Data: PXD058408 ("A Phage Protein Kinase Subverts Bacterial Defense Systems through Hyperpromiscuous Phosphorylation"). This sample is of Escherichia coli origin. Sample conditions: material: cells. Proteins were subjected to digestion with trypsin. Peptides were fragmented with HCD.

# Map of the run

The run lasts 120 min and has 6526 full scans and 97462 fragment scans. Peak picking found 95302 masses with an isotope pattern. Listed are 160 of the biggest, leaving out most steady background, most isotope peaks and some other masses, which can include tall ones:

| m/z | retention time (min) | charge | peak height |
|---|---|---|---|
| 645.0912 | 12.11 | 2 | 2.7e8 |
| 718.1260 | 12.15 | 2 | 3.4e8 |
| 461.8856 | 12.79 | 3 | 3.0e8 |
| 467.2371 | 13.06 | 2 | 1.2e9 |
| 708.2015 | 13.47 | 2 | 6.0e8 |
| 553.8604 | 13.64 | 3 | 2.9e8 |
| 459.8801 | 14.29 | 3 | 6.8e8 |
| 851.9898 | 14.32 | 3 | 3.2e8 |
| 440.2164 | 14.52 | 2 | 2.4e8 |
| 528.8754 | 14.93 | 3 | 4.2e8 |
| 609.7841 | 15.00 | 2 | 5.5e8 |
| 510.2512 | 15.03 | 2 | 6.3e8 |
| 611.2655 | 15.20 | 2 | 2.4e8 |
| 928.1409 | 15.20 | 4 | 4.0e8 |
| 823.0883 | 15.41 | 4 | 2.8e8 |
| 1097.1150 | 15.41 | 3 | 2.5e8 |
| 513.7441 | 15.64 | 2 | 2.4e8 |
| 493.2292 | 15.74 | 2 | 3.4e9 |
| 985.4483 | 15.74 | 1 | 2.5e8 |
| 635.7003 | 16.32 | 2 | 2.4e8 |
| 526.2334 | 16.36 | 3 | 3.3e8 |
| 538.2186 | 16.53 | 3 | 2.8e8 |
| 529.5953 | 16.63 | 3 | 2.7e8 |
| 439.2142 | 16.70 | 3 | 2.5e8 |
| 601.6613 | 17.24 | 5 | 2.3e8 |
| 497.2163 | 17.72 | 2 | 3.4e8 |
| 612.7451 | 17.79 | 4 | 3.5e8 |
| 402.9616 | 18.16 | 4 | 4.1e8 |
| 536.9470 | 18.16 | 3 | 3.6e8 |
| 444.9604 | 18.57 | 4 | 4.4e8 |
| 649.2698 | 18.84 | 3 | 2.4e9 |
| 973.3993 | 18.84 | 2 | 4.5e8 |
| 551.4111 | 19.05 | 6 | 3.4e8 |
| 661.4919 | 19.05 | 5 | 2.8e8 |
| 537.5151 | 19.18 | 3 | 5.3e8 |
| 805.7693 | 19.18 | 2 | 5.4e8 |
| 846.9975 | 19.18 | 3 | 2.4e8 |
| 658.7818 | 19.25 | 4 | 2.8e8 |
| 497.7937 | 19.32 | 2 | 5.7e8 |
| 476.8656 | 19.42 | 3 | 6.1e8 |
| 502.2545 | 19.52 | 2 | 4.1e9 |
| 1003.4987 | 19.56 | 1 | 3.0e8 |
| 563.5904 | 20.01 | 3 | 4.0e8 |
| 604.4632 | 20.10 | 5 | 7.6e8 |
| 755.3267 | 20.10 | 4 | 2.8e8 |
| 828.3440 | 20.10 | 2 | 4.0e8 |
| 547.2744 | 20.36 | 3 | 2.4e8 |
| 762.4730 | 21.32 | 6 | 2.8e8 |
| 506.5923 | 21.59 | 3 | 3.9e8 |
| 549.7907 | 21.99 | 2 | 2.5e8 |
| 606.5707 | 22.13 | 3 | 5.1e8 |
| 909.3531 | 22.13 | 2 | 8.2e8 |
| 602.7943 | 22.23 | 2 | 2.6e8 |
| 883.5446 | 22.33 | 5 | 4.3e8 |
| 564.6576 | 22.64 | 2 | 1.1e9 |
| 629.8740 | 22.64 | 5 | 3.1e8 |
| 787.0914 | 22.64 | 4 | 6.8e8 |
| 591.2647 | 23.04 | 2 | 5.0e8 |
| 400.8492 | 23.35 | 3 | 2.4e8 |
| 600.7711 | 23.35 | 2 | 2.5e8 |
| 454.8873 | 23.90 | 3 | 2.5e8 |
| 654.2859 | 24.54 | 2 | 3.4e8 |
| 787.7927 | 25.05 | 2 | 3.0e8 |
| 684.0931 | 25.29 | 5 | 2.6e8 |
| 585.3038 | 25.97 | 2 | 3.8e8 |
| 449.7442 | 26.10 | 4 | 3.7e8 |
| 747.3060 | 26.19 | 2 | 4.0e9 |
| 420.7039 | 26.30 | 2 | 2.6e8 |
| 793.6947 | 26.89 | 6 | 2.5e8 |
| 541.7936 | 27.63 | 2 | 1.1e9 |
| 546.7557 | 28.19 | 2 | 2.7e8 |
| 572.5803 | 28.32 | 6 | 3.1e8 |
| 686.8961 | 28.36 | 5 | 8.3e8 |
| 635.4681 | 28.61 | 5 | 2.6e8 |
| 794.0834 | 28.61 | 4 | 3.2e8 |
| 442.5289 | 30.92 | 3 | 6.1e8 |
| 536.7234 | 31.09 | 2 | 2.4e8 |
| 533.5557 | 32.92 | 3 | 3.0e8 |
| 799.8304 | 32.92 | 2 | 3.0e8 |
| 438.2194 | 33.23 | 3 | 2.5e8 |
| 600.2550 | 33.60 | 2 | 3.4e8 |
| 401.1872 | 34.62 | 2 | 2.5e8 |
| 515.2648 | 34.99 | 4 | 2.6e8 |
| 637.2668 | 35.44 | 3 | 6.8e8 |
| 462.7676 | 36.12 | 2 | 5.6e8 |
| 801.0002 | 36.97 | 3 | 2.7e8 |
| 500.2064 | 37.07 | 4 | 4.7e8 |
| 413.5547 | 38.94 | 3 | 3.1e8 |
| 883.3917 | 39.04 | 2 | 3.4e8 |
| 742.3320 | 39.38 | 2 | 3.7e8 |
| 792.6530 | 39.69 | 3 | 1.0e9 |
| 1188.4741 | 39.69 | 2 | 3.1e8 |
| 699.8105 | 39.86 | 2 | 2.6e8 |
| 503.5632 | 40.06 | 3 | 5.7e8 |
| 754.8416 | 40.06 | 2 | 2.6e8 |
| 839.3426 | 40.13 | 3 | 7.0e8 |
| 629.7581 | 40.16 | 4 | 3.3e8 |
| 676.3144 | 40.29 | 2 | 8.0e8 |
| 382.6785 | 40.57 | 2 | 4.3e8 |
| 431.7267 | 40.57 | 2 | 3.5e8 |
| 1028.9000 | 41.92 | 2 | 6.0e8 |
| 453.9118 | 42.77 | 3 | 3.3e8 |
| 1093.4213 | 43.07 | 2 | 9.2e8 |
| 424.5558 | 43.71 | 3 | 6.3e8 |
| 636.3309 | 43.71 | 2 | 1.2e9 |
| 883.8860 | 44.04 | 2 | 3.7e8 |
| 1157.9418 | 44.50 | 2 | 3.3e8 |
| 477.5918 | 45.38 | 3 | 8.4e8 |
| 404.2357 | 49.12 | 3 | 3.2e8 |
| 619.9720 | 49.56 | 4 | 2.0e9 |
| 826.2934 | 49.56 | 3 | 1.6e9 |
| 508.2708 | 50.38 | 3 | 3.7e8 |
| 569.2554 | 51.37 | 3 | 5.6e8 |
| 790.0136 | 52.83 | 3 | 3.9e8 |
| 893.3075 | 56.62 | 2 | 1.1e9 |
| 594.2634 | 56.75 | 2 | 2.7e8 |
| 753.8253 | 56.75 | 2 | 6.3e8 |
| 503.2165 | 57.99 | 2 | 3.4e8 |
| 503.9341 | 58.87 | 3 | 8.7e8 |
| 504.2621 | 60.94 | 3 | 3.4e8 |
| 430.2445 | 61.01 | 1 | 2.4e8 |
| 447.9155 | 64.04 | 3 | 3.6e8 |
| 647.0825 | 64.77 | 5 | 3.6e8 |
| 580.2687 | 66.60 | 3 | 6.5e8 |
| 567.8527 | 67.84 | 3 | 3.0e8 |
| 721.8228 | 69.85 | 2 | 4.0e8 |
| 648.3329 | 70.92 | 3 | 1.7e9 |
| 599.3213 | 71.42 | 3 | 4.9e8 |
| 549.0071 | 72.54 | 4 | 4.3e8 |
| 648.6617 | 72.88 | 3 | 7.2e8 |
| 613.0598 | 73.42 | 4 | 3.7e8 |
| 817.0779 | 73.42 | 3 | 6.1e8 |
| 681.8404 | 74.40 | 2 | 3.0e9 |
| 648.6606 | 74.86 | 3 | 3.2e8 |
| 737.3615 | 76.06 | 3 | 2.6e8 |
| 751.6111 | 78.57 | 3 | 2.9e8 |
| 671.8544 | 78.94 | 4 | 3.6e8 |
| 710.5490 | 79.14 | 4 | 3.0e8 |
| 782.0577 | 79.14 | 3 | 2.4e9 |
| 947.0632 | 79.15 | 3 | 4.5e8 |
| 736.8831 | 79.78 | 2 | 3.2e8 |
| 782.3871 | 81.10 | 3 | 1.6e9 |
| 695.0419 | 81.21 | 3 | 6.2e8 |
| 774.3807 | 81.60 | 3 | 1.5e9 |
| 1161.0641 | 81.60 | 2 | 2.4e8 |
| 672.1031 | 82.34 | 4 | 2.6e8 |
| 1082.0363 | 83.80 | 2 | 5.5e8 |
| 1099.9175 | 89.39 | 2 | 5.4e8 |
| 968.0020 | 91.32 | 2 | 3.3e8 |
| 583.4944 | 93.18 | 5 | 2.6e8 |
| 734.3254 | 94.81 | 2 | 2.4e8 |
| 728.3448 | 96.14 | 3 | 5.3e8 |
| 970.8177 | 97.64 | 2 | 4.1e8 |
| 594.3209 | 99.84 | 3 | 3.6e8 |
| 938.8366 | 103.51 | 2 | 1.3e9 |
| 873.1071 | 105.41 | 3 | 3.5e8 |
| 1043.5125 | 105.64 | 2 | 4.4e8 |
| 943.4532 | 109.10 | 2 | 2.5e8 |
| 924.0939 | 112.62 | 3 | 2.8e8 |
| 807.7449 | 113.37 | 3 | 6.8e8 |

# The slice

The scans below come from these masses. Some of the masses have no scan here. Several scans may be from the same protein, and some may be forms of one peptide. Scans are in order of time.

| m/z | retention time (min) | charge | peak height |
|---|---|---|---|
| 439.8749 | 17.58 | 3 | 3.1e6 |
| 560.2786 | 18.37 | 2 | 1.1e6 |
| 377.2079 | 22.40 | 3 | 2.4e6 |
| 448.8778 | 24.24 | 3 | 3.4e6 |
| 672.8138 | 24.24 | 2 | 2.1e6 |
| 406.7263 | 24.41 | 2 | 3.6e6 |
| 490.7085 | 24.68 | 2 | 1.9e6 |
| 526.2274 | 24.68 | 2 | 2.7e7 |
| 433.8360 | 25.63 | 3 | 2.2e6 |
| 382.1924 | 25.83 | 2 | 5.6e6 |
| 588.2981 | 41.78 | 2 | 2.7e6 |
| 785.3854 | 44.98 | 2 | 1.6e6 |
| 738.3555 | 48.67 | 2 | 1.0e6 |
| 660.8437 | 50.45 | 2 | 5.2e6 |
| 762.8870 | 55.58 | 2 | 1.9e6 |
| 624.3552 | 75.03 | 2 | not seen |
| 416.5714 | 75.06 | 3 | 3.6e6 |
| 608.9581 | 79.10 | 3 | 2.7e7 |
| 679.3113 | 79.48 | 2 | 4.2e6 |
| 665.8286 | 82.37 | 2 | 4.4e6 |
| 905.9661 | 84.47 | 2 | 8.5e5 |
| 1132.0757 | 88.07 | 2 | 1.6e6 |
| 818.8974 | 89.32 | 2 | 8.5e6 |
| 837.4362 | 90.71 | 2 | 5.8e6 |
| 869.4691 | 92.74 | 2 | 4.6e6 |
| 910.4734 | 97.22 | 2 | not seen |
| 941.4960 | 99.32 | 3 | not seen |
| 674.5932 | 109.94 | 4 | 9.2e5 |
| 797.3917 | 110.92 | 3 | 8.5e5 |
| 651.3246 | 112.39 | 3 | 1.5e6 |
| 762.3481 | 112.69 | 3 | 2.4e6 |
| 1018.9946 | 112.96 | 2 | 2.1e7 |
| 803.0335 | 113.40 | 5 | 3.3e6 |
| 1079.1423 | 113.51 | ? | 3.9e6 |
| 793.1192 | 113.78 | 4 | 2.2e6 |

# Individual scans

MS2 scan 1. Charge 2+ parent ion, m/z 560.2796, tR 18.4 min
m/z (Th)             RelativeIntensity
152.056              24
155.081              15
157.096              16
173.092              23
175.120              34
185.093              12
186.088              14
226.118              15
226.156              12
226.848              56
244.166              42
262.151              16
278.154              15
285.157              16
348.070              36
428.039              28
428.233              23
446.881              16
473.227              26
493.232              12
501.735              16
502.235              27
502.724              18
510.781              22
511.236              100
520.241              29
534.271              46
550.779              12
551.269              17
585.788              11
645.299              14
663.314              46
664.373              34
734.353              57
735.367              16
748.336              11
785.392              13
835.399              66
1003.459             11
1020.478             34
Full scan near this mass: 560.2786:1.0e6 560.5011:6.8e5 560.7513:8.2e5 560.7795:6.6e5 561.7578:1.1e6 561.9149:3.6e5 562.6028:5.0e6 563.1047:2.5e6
Proposed peptides: {"VGQTAEGAQMK": "99%"}
Peak assignments: 278.15 is y2+, 534.27 is y5+, 663.31 is y6+, 734.35 is y7+, 835.40 is y8+, 1020.48 is y10+, 157.10 is b2+, 285.16 is b3+, 645.30 is y6-H2O+, 473.23 is y9-H2O++, 1003.46 is y10-NH3+, 501.74 is y10-H2O++, 502.24 is y10-NH3++, 551.27 is p-H2O++

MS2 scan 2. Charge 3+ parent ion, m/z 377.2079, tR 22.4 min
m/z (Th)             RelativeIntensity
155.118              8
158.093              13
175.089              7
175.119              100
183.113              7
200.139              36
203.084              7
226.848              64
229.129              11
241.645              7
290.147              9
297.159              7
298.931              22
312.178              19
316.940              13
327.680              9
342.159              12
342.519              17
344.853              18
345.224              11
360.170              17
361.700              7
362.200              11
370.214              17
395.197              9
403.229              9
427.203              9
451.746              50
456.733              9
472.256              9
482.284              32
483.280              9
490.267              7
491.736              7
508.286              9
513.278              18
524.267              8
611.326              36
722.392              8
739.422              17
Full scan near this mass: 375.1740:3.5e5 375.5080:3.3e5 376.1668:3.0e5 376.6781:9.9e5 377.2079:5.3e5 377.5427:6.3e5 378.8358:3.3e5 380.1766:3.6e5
Proposed peptides: {"NLYKEHGIR": "99%"}
Peak assignments: 175.12 is y1+, 345.22 is y3+, 482.28 is y4+, 241.65 is y4++, 611.33 is y5+, 739.42 is y6+, 370.21 is y6++, 451.75 is y7++, 508.29 is y8++, 158.09 is y1-NH3+, 297.16 is y5-H2O++, 722.39 is y6-NH3+, 361.70 is y6-NH3++, 200.14 is a2+

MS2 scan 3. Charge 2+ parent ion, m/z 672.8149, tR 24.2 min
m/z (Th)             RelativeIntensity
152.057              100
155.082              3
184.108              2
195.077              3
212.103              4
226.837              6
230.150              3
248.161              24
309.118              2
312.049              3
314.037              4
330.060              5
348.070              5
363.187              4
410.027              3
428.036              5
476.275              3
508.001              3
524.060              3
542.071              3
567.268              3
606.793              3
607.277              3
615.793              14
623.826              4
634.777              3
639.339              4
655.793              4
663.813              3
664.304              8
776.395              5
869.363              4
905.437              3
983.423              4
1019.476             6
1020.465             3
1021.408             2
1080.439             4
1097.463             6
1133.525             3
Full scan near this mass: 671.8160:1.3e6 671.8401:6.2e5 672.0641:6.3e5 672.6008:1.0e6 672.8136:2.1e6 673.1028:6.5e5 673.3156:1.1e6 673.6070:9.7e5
Proposed peptides: {"NPNNEHYLDTK": "99%"}
Peak assignments: 248.16 is y2+, 363.19 is y3+, 476.28 is y4+, 639.34 is y5+, 776.40 is y6+, 905.44 is y7+, 1019.48 is y8+, 1133.53 is y9+, 567.27 is y9++, 615.79 is y10++, 212.10 is b2+, 869.36 is b7+, 1097.46 is b9+, 230.15 is y2-H2O+, 606.79 is y10-H2O++, 607.28 is y10-NH3++, 195.08 is b2-NH3+, 309.12 is b3-NH3+, 1080.44 is b9-NH3+, 184.11 is a2+, 663.81 is p-H2O++, 664.30 is p-NH3++

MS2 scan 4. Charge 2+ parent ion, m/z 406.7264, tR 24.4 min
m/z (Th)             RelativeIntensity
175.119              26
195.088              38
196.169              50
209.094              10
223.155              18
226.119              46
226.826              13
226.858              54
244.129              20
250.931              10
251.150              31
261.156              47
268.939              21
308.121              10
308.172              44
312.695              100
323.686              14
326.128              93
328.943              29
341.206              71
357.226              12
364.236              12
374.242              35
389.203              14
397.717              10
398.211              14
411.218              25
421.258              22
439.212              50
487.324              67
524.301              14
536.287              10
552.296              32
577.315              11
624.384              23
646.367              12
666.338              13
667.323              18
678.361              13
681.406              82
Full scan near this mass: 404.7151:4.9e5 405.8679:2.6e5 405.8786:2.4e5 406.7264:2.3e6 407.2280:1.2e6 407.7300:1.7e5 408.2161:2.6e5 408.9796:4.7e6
Proposed peptides: {"MGHLLNK": "99%"}
Peak assignments: 261.16 is y2+, 374.24 is y3+, 487.32 is y4+, 624.38 is y5+, 312.70 is y5++, 681.41 is y6+, 341.21 is y6++, 326.13 is b3+, 439.21 is b4+, 552.30 is b5+, 666.34 is b6+, 244.13 is y2-NH3+, 308.12 is b3-H2O+, 411.22 is a4+, 524.30 is a5+, 397.72 is p-H2O++, 398.21 is p-NH3++, 195.09 is internal-GH, 223.16 is internal-HL-CO, 251.15 is internal-HL, 308.17 is internal-GHL, 364.24 is internal-HLL, 421.26 is internal-GHLL

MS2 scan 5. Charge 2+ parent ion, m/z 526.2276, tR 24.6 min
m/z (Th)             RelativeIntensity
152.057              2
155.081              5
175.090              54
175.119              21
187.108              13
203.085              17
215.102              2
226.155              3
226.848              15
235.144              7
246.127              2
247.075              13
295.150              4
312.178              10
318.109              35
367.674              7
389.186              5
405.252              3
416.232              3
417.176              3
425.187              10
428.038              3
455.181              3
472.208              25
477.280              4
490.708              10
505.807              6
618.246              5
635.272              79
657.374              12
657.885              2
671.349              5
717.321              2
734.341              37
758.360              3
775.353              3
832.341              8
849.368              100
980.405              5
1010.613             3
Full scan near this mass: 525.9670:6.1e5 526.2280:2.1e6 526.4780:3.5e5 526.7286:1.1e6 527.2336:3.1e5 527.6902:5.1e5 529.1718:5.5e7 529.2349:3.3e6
Proposed peptides: {"AMDVYC(cam)HR": "99%"}
Peak assignments: 175.12 is y1+, 312.18 is y2+, 472.21 is y3+, 635.27 is y4+, 734.34 is y5+, 367.67 is y5++, 849.37 is y6+, 425.19 is y6++, 980.41 is y7+, 490.71 is y7++, 203.09 is b2+, 318.11 is b3+, 417.18 is b4+, 295.15 is y2-NH3+, 455.18 is y3-NH3+, 618.25 is y4-NH3+, 717.32 is y5-NH3+, 832.34 is y6-NH3+, 175.09 is a2+, 389.19 is a4+, 187.11 is internal-DV-CO, 215.10 is internal-DV, 247.08 is internal-MD

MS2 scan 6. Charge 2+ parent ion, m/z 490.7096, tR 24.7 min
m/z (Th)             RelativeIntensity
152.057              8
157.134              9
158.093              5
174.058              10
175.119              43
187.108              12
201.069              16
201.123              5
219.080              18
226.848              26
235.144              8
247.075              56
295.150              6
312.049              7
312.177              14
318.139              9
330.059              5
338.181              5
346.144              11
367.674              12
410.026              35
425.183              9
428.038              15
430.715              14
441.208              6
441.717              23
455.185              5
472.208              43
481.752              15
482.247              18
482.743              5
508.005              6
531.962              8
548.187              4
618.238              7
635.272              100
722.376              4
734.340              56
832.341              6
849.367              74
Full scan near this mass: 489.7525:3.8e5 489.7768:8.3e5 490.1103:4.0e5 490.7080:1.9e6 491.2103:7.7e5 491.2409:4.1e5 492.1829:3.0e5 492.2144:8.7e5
Compared with scan 5, the neutral mass is about 71.04 Da lighter. The two peak together, so the shorter may have broken off the longer in the ion source. Recurring here: that scan's y1+, y2+, y3+, y4+, y5+, y5++, y6+ and y6++. Shifted by that mass: that scan's b3+ to 247.08 (b2+ here), b4+ to 346.14 (b3+ here).
Proposed peptides: {"MDVYC(cam)HR": "99%"}
Peak assignments: 175.12 is y1+, 312.18 is y2+, 472.21 is y3+, 635.27 is y4+, 318.14 is y4++, 734.34 is y5+, 367.67 is y5++, 849.37 is y6+, 425.18 is y6++, 247.08 is b2+, 346.14 is b3+, 158.09 is y1-NH3+, 295.15 is y2-NH3+, 455.19 is y3-NH3+, 832.34 is y6-NH3+, 219.08 is a2+

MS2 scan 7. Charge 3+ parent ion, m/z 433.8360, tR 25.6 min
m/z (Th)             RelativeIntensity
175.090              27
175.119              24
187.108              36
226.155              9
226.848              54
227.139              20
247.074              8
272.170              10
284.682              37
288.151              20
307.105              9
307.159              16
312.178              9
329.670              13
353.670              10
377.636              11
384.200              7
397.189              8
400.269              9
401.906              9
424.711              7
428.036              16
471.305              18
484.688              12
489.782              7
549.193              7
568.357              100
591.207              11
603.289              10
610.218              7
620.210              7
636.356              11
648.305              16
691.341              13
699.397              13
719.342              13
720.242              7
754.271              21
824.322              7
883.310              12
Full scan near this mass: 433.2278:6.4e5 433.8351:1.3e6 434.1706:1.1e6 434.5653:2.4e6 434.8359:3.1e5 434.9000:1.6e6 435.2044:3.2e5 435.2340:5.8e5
Proposed peptides: {"AMDVYC(gsh)HR": "40%"}
Peak assignments: 175.12 is y1+, 312.18 is y2+, 720.24 is y3+, 883.31 is y4+, 175.09 is a2+

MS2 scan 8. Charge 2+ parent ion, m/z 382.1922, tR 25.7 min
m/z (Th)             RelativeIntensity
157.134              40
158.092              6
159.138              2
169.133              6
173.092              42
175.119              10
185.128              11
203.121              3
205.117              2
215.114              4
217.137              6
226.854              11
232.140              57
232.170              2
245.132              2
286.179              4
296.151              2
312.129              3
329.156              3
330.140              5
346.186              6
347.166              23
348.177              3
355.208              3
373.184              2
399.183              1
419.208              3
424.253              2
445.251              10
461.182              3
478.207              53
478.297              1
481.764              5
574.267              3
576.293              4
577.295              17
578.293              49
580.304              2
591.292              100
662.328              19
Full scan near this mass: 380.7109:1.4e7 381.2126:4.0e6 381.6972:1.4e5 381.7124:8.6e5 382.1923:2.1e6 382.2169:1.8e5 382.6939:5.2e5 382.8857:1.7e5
Proposed peptides: {"TALMDGR": "99%"}
Peak assignments: 175.12 is y1+, 232.14 is y2+, 347.17 is y3+, 478.21 is y4+, 591.29 is y5+, 296.15 is y5++, 662.33 is y6+, 173.09 is b2+, 286.18 is b3+, 158.09 is y1-NH3+, 215.11 is y2-NH3+, 329.16 is y3-H2O+, 330.14 is y3-NH3+, 461.18 is y4-NH3+, 574.27 is y5-NH3+, 373.18 is p-H2O++, 157.13 is internal-AL-CO, 185.13 is internal-AL, 217.14 is internal-LM-CO, 245.13 is internal-LM

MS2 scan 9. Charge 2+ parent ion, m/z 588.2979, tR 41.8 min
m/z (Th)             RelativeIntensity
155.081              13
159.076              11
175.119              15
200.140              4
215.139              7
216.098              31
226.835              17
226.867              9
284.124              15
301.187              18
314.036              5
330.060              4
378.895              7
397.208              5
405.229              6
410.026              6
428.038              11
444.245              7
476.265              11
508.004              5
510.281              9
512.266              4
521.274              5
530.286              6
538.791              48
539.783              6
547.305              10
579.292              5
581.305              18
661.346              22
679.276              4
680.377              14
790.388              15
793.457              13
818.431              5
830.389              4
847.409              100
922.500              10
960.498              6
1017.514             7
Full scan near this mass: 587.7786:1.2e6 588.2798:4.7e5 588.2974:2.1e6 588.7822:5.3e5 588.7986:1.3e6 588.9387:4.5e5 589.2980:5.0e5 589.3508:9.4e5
Proposed peptides: {"TGGIGENAAMVR": "99%"}
Peak assignments: 175.12 is y1+, 405.23 is y3+, 476.27 is y4+, 547.31 is y5+, 661.35 is y6+, 790.39 is y7+, 847.41 is y8+, 960.50 is y9+, 1017.51 is y10+, 159.08 is b2+, 216.10 is b3+, 830.39 is y8-NH3+, 579.29 is p-H2O++

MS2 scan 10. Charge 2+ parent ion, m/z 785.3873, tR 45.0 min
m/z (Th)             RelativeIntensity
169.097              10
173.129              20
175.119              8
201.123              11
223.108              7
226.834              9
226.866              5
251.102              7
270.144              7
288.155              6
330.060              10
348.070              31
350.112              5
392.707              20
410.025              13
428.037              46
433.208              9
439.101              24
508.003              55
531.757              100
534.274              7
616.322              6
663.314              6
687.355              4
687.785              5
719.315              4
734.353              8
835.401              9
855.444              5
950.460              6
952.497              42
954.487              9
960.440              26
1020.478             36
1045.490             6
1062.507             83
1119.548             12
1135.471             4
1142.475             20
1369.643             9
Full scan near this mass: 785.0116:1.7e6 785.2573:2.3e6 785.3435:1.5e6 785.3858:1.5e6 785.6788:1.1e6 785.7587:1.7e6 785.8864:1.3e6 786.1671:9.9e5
Compared with scan 1, this peptide measures about 450.22 Da heavier. Recurring here: scan 1's y5+, y6+, y7+, y8+ and y10+.
Proposed peptides: {"TVSYVGQTAEGAQMK": "99%"}
Peak assignments: 534.27 is y5+, 663.31 is y6+, 734.35 is y7+, 835.40 is y8+, 1020.48 is y10+, 1119.55 is y11+, 1369.64 is y13+, 201.12 is b2+, 288.16 is b3+, 270.14 is b3-H2O+, 433.21 is b4-H2O+, 173.13 is a2+

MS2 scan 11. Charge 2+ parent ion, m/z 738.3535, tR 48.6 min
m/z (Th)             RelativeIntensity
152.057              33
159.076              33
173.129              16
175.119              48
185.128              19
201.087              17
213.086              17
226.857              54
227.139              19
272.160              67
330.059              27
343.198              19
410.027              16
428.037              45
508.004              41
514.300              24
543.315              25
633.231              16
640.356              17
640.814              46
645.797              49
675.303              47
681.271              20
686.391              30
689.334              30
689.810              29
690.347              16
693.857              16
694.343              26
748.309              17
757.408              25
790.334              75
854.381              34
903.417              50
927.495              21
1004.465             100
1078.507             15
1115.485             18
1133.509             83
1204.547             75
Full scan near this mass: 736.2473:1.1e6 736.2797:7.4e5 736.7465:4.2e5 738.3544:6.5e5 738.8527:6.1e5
Proposed peptides: {"SALAETLDNQEER": "99%"}
Peak assignments: 175.12 is y1+, 675.30 is y5+, 790.33 is y6+, 903.42 is y7+, 1004.47 is y8+, 1133.51 is y9+, 1204.55 is y10+, 159.08 is b2+, 272.16 is b3+, 343.20 is b4+, 185.13 is internal-AL, 201.09 is internal-AE

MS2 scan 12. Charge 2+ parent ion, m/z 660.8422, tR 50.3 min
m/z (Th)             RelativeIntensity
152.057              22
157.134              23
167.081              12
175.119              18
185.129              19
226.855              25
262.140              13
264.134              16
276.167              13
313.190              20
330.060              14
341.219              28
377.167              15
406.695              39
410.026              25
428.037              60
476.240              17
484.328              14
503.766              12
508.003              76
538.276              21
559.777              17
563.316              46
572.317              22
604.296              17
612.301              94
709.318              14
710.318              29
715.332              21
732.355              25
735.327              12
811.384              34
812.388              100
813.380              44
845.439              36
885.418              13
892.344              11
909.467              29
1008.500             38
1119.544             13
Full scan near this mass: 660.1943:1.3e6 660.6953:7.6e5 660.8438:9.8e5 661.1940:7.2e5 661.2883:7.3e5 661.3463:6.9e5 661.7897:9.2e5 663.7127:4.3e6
Proposed peptides: {"LAQYIQQVDDK": "99%"}
Peak assignments: 262.14 is y2+, 377.17 is y3+, 476.24 is y4+, 604.30 is y5+, 732.36 is y6+, 1008.50 is y8+, 185.13 is b2+, 313.19 is b3+, 715.33 is y6-NH3+, 1119.54 is y9-NH3+, 559.78 is y9-H2O++, 157.13 is a2+

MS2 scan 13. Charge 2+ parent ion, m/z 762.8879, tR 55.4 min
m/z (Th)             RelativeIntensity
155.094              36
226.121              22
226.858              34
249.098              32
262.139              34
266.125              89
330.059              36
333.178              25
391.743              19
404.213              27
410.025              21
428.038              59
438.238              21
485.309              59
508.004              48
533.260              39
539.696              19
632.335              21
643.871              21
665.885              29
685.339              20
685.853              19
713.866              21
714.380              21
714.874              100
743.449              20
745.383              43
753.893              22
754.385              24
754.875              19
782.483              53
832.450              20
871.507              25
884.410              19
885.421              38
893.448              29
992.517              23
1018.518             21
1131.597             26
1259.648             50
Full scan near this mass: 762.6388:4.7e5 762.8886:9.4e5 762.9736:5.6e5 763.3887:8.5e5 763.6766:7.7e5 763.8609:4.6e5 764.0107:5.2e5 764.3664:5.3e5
Proposed peptides: {"HQQADLSLVEAADK": "99%"}
Peak assignments: 262.14 is y2+, 333.18 is y3+, 404.21 is y4+, 533.26 is y5+, 832.45 is y8+, 1131.60 is y11+, 1259.65 is y12+, 266.13 is b2+, 893.45 is b8+, 992.52 is b9+, 685.85 is y13-NH3++, 249.10 is b2-NH3+

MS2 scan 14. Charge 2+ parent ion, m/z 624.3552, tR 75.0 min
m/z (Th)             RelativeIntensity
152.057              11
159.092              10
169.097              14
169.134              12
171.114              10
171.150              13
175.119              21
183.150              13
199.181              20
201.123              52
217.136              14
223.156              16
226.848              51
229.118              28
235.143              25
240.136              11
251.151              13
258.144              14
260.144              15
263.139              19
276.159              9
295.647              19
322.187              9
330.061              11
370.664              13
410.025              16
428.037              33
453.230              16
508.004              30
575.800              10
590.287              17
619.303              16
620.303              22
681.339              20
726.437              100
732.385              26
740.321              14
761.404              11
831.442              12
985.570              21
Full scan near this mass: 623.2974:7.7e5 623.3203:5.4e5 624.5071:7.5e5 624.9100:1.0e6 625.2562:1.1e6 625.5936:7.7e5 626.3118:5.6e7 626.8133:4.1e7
Proposed peptides: {"YVMKPMLPIR": "90%"}
Peak assignments: 175.12 is y1+, 726.44 is y6+, 985.57 is y8+, 263.14 is b2+, 235.14 is a2+

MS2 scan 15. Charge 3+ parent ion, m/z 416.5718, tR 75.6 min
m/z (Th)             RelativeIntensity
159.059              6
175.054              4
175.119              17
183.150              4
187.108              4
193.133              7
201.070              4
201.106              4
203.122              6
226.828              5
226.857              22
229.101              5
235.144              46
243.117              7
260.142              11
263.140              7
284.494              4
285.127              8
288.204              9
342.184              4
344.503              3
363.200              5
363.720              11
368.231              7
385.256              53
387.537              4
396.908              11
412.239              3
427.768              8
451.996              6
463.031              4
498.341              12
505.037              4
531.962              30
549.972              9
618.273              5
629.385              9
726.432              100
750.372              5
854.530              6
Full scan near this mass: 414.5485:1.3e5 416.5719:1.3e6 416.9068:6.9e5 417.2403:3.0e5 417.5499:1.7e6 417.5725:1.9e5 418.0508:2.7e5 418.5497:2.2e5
Same neutral mass as scan 14, in a different charge state. The peaks in common include that scan's b2+, y1+ and y6+.
Proposed peptides: {"YVMKPMLPIR": "99%"}
Peak assignments: 175.12 is y1+, 288.20 is y2+, 385.26 is y3+, 193.13 is y3++, 498.34 is y4+, 629.39 is y5+, 726.43 is y6+, 363.72 is y6++, 854.53 is y7+, 427.77 is y7++, 263.14 is b2+, 750.37 is b6+, 368.23 is y3-NH3+, 235.14 is a2+, 201.11 is internal-PM-CO, 229.10 is internal-PM, 260.14 is internal-MK, 342.18 is internal-PML

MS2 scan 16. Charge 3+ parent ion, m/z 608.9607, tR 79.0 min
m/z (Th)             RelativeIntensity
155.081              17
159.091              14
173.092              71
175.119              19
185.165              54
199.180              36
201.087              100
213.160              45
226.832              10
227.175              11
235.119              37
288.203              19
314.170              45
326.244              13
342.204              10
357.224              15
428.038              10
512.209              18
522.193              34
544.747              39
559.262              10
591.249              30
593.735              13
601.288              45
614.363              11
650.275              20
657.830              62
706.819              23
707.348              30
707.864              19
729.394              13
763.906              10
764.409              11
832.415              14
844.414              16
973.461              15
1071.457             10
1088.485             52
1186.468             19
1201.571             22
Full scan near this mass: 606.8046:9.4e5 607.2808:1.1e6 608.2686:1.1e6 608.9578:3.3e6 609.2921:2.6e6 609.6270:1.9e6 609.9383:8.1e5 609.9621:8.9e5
Proposed peptides: {"TDKDSLFWGEQTIER": "60%"}
Peak assignments: 175.12 is y1+, 832.42 is y7+, 173.09 is b3++, 159.09 is imm W

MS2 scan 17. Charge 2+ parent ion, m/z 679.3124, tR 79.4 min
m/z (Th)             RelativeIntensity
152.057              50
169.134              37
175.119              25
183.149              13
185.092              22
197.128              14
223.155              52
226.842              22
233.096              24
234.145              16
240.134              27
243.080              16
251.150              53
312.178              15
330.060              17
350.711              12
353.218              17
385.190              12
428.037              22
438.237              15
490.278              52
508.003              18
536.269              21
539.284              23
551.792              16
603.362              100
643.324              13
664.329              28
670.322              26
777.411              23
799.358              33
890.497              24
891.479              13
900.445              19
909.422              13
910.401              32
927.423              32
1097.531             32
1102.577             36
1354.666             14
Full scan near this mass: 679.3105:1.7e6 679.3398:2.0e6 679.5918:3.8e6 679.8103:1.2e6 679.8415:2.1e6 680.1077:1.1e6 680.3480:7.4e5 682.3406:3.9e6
Proposed peptides: {"EMGLQEMTGFSK": "99%"}
Peak assignments: 234.15 is y2+, 438.24 is y4+, 539.28 is y5+, 670.32 is y6+, 799.36 is y7+, 927.42 is y8+, 1097.53 is y10+, 909.42 is y8-H2O+, 910.40 is y8-NH3+, 243.08 is b2-H2O+, 233.10 is a2+

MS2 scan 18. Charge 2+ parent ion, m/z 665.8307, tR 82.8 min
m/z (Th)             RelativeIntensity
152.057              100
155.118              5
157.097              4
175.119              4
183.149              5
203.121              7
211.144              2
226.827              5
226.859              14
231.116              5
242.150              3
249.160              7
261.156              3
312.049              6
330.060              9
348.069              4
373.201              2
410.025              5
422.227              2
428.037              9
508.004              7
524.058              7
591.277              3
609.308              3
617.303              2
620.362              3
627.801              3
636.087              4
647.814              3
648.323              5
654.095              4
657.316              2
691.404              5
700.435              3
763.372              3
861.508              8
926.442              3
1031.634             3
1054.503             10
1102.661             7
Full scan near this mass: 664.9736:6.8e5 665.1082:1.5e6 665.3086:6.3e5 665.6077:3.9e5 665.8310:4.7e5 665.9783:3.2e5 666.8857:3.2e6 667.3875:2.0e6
Proposed peptides: {"YIGAYTALMDGR": "90%"}
Peak assignments: 175.12 is y1+, 763.37 is y7+, 926.44 is y8+, 1054.50 is y10+, 249.16 is a2+, 657.32 is p-NH3++

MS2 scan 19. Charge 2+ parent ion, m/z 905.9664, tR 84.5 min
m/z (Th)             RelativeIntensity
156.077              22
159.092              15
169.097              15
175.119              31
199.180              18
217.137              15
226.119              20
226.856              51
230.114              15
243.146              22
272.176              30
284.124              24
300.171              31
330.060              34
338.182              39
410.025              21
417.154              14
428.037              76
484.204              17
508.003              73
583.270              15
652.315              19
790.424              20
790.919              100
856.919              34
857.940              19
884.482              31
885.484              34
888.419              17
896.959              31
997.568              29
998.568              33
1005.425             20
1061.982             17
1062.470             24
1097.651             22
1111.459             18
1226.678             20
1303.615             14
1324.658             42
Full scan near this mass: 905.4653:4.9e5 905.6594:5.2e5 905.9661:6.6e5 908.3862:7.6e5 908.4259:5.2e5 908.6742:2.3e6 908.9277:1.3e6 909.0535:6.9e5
Proposed peptides: {"MLNKPVEELNIITC(cam)H": "50%"}
Peak assignments: 156.08 is y1+, 417.15 is y3+, 1324.66 is y11+, 217.14 is a2+, 896.96 is p-H2O++

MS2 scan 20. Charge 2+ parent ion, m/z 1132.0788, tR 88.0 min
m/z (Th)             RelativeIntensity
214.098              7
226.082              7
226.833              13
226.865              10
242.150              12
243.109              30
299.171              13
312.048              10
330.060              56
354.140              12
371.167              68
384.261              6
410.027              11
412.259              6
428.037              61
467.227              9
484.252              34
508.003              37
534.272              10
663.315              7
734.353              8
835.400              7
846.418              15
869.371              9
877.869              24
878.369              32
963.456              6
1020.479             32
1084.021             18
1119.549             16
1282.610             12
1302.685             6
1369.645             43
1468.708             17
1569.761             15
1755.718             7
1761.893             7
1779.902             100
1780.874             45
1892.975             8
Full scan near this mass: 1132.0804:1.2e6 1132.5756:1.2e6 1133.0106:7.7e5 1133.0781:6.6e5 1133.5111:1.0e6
Against scan 10, the neutral mass is about 693.38 Da heavier. Recurring here: that scan's y5+, y6+, y7+, y8+, y10+, y11+ and y13+.
Proposed peptides: {"NQQLPLTVSYVGQTAEGAQMK": "99%"}
Peak assignments: 534.27 is y5+, 663.32 is y6+, 734.35 is y7+, 835.40 is y8+, 963.46 is y9+, 1020.48 is y10+, 1119.55 is y11+, 1282.61 is y12+, 1369.65 is y13+, 1468.71 is y14+, 1569.76 is y15+, 1779.90 is y17+, 1892.98 is y18+, 243.11 is b2+, 371.17 is b3+, 484.25 is b4+, 1761.89 is y17-H2O+, 226.08 is b2-NH3+, 354.14 is b3-NH3+, 467.23 is b4-NH3+, 242.15 is internal-QL

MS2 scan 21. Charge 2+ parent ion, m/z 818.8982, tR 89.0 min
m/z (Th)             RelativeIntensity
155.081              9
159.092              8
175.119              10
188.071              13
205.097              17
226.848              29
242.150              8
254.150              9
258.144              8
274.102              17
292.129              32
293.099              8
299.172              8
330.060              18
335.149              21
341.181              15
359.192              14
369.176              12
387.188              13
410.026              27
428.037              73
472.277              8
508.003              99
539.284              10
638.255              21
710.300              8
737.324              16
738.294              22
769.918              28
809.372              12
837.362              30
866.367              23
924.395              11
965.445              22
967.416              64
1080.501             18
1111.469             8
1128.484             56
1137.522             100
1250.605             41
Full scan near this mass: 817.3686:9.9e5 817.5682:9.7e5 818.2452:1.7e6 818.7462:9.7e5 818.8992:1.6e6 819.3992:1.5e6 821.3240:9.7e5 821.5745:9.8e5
Proposed peptides: {"ESGLLGLTEVTSDC(cam)R": "99%"}
Peak assignments: 175.12 is y1+, 335.15 is y2+, 638.26 is y5+, 737.32 is y6+, 866.37 is y7+, 967.42 is y8+, 1080.50 is y9+, 1137.52 is y10+, 1250.61 is y11+, 274.10 is b3+, 387.19 is b4+, 369.18 is b4-H2O+, 539.28 is b6-H2O+, 359.19 is a4+, 258.14 is internal-SGL

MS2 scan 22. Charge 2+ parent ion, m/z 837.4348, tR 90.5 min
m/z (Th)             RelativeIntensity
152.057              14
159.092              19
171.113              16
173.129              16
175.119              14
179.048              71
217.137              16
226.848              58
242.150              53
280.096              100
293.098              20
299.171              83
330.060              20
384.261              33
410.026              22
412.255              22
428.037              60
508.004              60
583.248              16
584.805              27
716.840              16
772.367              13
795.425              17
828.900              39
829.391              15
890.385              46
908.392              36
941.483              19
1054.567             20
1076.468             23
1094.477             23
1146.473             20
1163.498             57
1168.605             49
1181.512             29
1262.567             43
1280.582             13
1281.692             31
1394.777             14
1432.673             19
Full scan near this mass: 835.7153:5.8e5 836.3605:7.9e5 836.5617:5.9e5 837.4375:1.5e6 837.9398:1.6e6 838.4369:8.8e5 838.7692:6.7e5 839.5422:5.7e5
Proposed peptides: {"MLNKPVEELNIITC(cam)": "90%"}
Peak assignments: 179.05 is y1+, 280.10 is y2+, 941.48 is b8+, 1054.57 is b9+, 1168.61 is b10+, 584.81 is b10++, 1281.69 is b11+, 1394.78 is b12+, 217.14 is a2+

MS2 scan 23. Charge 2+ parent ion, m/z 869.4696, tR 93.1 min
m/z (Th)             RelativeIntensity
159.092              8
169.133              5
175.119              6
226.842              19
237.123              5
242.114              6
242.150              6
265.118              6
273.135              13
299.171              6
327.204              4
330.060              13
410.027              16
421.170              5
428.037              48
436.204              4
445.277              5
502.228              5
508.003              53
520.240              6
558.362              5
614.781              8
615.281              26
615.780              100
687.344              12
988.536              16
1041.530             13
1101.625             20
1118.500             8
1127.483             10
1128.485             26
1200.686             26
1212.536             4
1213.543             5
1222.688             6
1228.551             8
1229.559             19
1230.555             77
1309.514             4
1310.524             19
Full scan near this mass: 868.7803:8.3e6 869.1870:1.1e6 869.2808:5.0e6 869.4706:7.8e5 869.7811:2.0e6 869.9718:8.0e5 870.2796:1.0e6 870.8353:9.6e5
Proposed peptides: {"YTSSVVIDESVIQGIK": "90%"}
Peak assignments: 445.28 is y4+, 558.36 is y5+, 988.54 is y9+, 1101.63 is y10+, 1200.69 is y11+, 265.12 is b2+, 421.17 is b4-H2O+, 520.24 is b5-H2O+, 237.12 is a2+

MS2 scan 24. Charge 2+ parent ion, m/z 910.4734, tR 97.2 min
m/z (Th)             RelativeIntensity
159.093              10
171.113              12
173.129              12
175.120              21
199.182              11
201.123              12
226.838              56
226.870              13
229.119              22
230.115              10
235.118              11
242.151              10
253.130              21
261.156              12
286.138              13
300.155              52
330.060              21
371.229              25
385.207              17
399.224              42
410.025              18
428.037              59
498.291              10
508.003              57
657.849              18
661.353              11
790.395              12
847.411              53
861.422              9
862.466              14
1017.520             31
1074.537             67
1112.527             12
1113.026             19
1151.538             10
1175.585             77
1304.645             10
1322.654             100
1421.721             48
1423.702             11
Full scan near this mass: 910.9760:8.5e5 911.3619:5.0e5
Compared with scan 9, the neutral mass is about 644.35 Da heavier. Recurring here: that scan's y1+, y6+, y7+, y8+ and y10+.
Proposed peptides: {"LDAVVFTGGIGENAAMVR": "99%"}
Peak assignments: 175.12 is y1+, 661.35 is y6+, 790.40 is y7+, 847.41 is y8+, 1017.52 is y10+, 1074.54 is y11+, 1175.59 is y12+, 1322.65 is y13+, 1421.72 is y14+, 229.12 is b2+, 300.16 is b3+, 399.22 is b4+, 498.29 is b5+, 1304.65 is y13-H2O+, 201.12 is a2+, 371.23 is a4+, 171.11 is internal-AV, 286.14 is internal-DAV, 385.21 is internal-DAVV

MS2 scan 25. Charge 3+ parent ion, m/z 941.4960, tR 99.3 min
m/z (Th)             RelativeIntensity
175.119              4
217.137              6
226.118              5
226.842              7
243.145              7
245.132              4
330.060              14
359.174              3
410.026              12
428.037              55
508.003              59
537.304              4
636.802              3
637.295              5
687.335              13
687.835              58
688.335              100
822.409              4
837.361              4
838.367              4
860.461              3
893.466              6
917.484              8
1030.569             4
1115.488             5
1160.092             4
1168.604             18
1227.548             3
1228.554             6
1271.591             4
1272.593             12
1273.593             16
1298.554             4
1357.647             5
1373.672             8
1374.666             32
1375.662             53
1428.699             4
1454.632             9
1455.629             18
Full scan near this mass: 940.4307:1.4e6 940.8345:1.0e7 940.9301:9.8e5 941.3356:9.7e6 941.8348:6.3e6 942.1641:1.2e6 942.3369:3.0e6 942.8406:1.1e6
Proposed peptides: {"MLNKPVEELNIITC(cam)HLGNGGSVSAIR": "90%"}
Peak assignments: 175.12 is y1+, 860.46 is y9+, 917.48 is y10+, 1030.57 is y11+, 1428.70 is y14+, 245.13 is b2+, 359.17 is b3+, 1168.60 is b10+, 1160.09 is y22-NH3++, 217.14 is a2+

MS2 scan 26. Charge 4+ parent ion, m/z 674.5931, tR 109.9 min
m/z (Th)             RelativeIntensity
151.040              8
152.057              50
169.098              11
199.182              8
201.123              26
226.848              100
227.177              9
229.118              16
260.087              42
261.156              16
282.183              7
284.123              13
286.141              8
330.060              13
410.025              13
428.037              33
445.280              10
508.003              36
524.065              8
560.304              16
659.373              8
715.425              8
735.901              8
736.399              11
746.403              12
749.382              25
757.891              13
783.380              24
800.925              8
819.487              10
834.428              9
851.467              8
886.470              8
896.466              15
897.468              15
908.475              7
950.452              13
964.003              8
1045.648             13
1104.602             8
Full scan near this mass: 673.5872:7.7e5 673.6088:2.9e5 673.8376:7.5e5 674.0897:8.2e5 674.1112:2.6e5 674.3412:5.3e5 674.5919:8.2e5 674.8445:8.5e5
Proposed peptides: {"SGDIDPAIIFHLHDTLGM(ox)SVDAINK": "90%"}
Peak assignments: 261.16 is y2+, 445.28 is y4+, 560.30 is y5+, 659.37 is y6+, 746.40 is y7+, 950.45 is y9+, 260.09 is b3+

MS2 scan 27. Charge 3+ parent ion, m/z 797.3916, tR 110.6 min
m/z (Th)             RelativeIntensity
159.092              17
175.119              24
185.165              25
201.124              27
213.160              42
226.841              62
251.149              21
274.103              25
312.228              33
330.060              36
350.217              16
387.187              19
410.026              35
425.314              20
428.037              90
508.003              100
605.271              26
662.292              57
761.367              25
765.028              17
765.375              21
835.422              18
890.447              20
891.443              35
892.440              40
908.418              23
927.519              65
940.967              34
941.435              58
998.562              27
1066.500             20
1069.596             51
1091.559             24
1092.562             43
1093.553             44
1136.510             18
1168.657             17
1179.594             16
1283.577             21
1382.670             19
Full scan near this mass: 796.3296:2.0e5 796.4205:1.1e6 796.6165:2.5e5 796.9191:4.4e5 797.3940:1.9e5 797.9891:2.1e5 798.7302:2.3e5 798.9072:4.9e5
Proposed peptides: {"DINLDIHEGEFVVFVGPSGC(cam)GK as its M+1 isotope": "90%"}
Peak assignments: 605.27 is y6+, 662.29 is y7+, 761.37 is y8+, 908.42 is y9+, 1136.51 is b10+, 1283.58 is b11+, 1382.67 is b12+, 201.12 is a2+

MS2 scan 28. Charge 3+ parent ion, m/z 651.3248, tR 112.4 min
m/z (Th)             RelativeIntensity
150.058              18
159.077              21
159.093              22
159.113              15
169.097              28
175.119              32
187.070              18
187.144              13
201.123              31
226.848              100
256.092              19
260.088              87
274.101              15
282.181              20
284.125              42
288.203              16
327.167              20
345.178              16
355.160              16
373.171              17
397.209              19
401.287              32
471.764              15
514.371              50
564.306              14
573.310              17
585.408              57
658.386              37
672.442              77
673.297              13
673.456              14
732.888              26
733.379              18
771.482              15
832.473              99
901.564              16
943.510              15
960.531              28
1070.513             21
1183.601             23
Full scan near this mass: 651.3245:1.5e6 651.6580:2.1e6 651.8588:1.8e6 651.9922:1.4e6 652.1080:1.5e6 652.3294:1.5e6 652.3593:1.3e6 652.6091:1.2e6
Proposed peptides: {"SGDIDPAIIFHLHDTLGM": "90%"}
Peak assignments: 150.06 is y1+, 673.30 is y6+, 1070.51 is y9+, 1183.60 is y10+, 732.89 is y13++, 260.09 is b3+, 373.17 is b4+, 355.16 is b4-H2O+, 345.18 is a4+

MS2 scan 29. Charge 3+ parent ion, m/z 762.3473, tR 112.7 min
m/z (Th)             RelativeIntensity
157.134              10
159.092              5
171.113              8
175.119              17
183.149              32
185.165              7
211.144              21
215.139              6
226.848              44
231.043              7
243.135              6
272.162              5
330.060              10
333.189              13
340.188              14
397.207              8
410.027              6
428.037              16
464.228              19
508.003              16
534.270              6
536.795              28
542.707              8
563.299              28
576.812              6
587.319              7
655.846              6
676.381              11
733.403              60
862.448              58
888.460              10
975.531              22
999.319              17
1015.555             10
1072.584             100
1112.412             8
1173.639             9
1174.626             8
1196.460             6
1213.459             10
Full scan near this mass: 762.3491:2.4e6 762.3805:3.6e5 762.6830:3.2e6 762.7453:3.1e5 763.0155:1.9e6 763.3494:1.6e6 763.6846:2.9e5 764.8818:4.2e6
Proposed peptides: {"C(gsh)VDTSMGLTPLEGLVMGTR": "80%"}
Peak assignments: 175.12 is y1+, 333.19 is y3+, 464.23 is y4+, 563.30 is y5+, 676.38 is y6+, 733.40 is y7+, 862.45 is y8+, 975.53 is y9+, 1072.58 is y10+, 536.80 is y10++, 1173.64 is y11+, 587.32 is y11++, 999.32 is b7+, 1112.41 is b8+, 1213.46 is b9+, 171.11 is internal-GL, 183.15 is internal-PL-CO, 211.14 is internal-PL, 215.14 is internal-LT, 243.14 is internal-LE, 272.16 is internal-GLT, 340.19 is internal-PLE, 397.21 is internal-PLEG

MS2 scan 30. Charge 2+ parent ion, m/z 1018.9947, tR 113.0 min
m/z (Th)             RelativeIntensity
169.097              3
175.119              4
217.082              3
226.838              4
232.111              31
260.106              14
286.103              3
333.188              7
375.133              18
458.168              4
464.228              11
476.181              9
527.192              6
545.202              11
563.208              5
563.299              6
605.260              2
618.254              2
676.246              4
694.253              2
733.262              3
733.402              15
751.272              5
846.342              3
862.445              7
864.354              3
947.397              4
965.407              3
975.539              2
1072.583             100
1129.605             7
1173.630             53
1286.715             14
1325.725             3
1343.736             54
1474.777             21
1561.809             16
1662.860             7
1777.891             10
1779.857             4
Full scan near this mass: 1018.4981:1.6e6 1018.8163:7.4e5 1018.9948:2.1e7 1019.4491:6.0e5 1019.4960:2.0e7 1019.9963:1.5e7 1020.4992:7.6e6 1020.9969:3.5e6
Proposed peptides: {"C(cam)VDTSMGLTPLEGLVMGTR": "99%"}
Peak assignments: 175.12 is y1+, 333.19 is y3+, 464.23 is y4+, 563.30 is y5+, 733.40 is y7+, 862.45 is y8+, 1072.58 is y10+, 1173.63 is y11+, 1286.72 is y12+, 1343.74 is y13+, 1474.78 is y14+, 1561.81 is y15+, 1662.86 is y16+, 1777.89 is y17+, 260.11 is b2+, 375.13 is b3+, 476.18 is b4+, 563.21 is b5+, 694.25 is b6+, 751.27 is b7+, 864.35 is b8+, 965.41 is b9+, 1325.73 is y13-H2O+, 458.17 is b4-H2O+, 545.20 is b5-H2O+, 676.25 is b6-H2O+, 733.26 is b7-H2O+, 846.34 is b8-H2O+, 947.40 is b9-H2O+, 232.11 is a2+, 217.08 is internal-DT

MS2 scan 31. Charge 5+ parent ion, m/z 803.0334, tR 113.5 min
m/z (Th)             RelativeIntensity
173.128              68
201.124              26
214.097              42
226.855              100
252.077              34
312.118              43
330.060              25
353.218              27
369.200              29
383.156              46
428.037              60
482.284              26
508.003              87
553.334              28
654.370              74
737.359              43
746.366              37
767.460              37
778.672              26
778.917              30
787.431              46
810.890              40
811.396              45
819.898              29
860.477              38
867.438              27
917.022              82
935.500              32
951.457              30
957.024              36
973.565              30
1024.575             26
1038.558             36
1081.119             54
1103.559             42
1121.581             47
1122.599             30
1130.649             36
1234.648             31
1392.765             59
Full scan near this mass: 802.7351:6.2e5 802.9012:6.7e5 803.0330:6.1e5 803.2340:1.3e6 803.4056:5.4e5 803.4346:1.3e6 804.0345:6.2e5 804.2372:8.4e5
Proposed peptides: {"QEAALGAGAAHSEALNFIVNTILAQKPELSAQLTAIGHR": "90%"}
Peak assignments: 369.20 is y3+, 482.28 is y4+, 654.37 is y6+, 767.46 is y7+, 1392.77 is y13+, 860.48 is y16++, 917.02 is y17++, 973.57 is y18++, 1081.12 is y20++, 1130.65 is y21++, 746.37 is b16++, 819.90 is b17++, 312.12 is b3-NH3+, 383.16 is b4-NH3+, 737.36 is b16-H2O++, 810.89 is b17-H2O++, 867.44 is b18-H2O++, 173.13 is internal-LS-CO, 201.12 is internal-LS, 811.40 is b17-H2O++ isotope

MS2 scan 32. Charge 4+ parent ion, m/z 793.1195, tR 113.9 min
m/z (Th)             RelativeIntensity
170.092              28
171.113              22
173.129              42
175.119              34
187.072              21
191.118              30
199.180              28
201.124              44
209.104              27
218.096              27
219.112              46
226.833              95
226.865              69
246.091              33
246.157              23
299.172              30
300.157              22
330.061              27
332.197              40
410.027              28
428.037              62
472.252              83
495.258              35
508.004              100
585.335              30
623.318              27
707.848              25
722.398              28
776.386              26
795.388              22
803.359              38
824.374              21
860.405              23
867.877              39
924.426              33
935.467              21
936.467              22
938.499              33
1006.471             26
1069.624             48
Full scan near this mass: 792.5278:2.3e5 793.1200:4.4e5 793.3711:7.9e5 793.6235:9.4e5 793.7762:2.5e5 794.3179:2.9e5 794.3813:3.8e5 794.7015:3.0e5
Proposed peptides: {"FAIIDAVNGEEYLSGLAEC(gsh)FHLPEAR": "35%"}
Peak assignments: 175.12 is y1+, 246.16 is y2+, 472.25 is y4+, 585.34 is y5+, 722.40 is y6+, 824.37 is y12++, 867.88 is y13++, 924.43 is y14++, 219.11 is b2+, 332.20 is b3+, 191.12 is a2+, 300.16 is internal-IDA

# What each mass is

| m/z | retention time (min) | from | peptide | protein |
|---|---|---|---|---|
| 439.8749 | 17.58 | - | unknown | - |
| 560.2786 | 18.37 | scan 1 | VGQTAEGAQMK | wzzB |
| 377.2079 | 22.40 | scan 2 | NLYKEHGIR | ackA |
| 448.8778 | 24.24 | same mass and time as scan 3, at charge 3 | NPNNEHYLDTK | ribA |
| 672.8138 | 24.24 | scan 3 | NPNNEHYLDTK | ribA |
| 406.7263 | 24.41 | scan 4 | MGHLLNK | ribA |
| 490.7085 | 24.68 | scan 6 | MDVYC(cam)HR | ackA |
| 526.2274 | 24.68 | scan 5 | AMDVYC(cam)HR | ackA |
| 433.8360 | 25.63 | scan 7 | AMDVYC(gsh)HR (only a guess) | ackA, if the peptide is right |
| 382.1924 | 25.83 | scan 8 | TALMDGR | ackA |
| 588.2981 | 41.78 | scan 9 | TGGIGENAAMVR | ackA |
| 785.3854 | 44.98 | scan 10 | TVSYVGQTAEGAQMK | wzzB |
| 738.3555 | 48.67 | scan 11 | SALAETLDNQEER | wzzB |
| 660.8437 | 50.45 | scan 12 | LAQYIQQVDDK | wzzB |
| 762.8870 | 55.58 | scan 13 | HQQADLSLVEAADK | yibL |
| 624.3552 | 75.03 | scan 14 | YVMKPMLPIR | wzzB |
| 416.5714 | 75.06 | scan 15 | YVMKPMLPIR | wzzB |
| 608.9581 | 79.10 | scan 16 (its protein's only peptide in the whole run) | TDKDSLFWGEQTIER (uncertain) | yccJ, if the peptide is right (rests on one peptide) |
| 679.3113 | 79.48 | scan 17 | EMGLQEMTGFSK | yibL |
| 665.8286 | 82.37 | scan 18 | YIGAYTALMDGR | ackA |
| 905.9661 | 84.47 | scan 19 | MLNKPVEELNIITC(cam)H (uncertain) | ackA, if the peptide is right |
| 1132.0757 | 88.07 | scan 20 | NQQLPLTVSYVGQTAEGAQMK | wzzB |
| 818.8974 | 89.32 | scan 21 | ESGLLGLTEVTSDC(cam)R | ackA |
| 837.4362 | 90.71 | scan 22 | MLNKPVEELNIITC(cam) | ackA |
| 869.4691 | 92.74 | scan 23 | YTSSVVIDESVIQGIK | ackA |
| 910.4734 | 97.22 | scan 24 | LDAVVFTGGIGENAAMVR | ackA |
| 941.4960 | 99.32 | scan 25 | MLNKPVEELNIITC(cam)HLGNGGSVSAIR | ackA |
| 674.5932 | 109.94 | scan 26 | SGDIDPAIIFHLHDTLGM(ox)SVDAINK | ackA |
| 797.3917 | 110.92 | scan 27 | DINLDIHEGEFVVFVGPSGC(cam)GK as its M+1 isotope | malK |
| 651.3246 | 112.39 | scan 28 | SGDIDPAIIFHLHDTLGM | ackA |
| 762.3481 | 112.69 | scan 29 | C(gsh)VDTSMGLTPLEGLVMGTR (uncertain) | ackA, if the peptide is right |
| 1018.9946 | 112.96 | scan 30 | C(cam)VDTSMGLTPLEGLVMGTR | ackA |
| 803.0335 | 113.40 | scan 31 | QEAALGAGAAHSEALNFIVNTILAQKPELSAQLTAIGHR | ackA |
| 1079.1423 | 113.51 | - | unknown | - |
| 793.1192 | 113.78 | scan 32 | FAIIDAVNGEEYLSGLAEC(gsh)FHLPEAR (only a guess) | ackA, if the peptide is right |

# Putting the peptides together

- Scans 1, 10, 11, 12, 14, 15 and 20: 6 peptides of Chain length determinant protein (wzzB, P76372). These scans cover residues 104-116, 127-158 and 280-289 of its 326 residues.
- Scans 2, 5, 6, 8, 9, 18, 21, 22, 23, 24, 25, 26, 28, 30 and 31: 15 peptides of Acetate kinase (ackA, P0A6A5). These scans cover residues 53-91, 99-114, 169-177, 196-221, 225-268, 273-287, 302-309 and 313-342 of its 400 residues. Scans 7, 19, 29 and 32 may belong here too.
- Scans 3 and 4: 2 peptides of GTP cyclohydrolase-2 (ribA, P0A7I8). These scans cover residues 176-186 and 190-196 of its 196 residues.
- Scans 13 and 17: 2 peptides of Uncharacterized protein YibL (yibL, P0ADL0). These scans cover residues 21-34 and 106-117 of its 120 residues.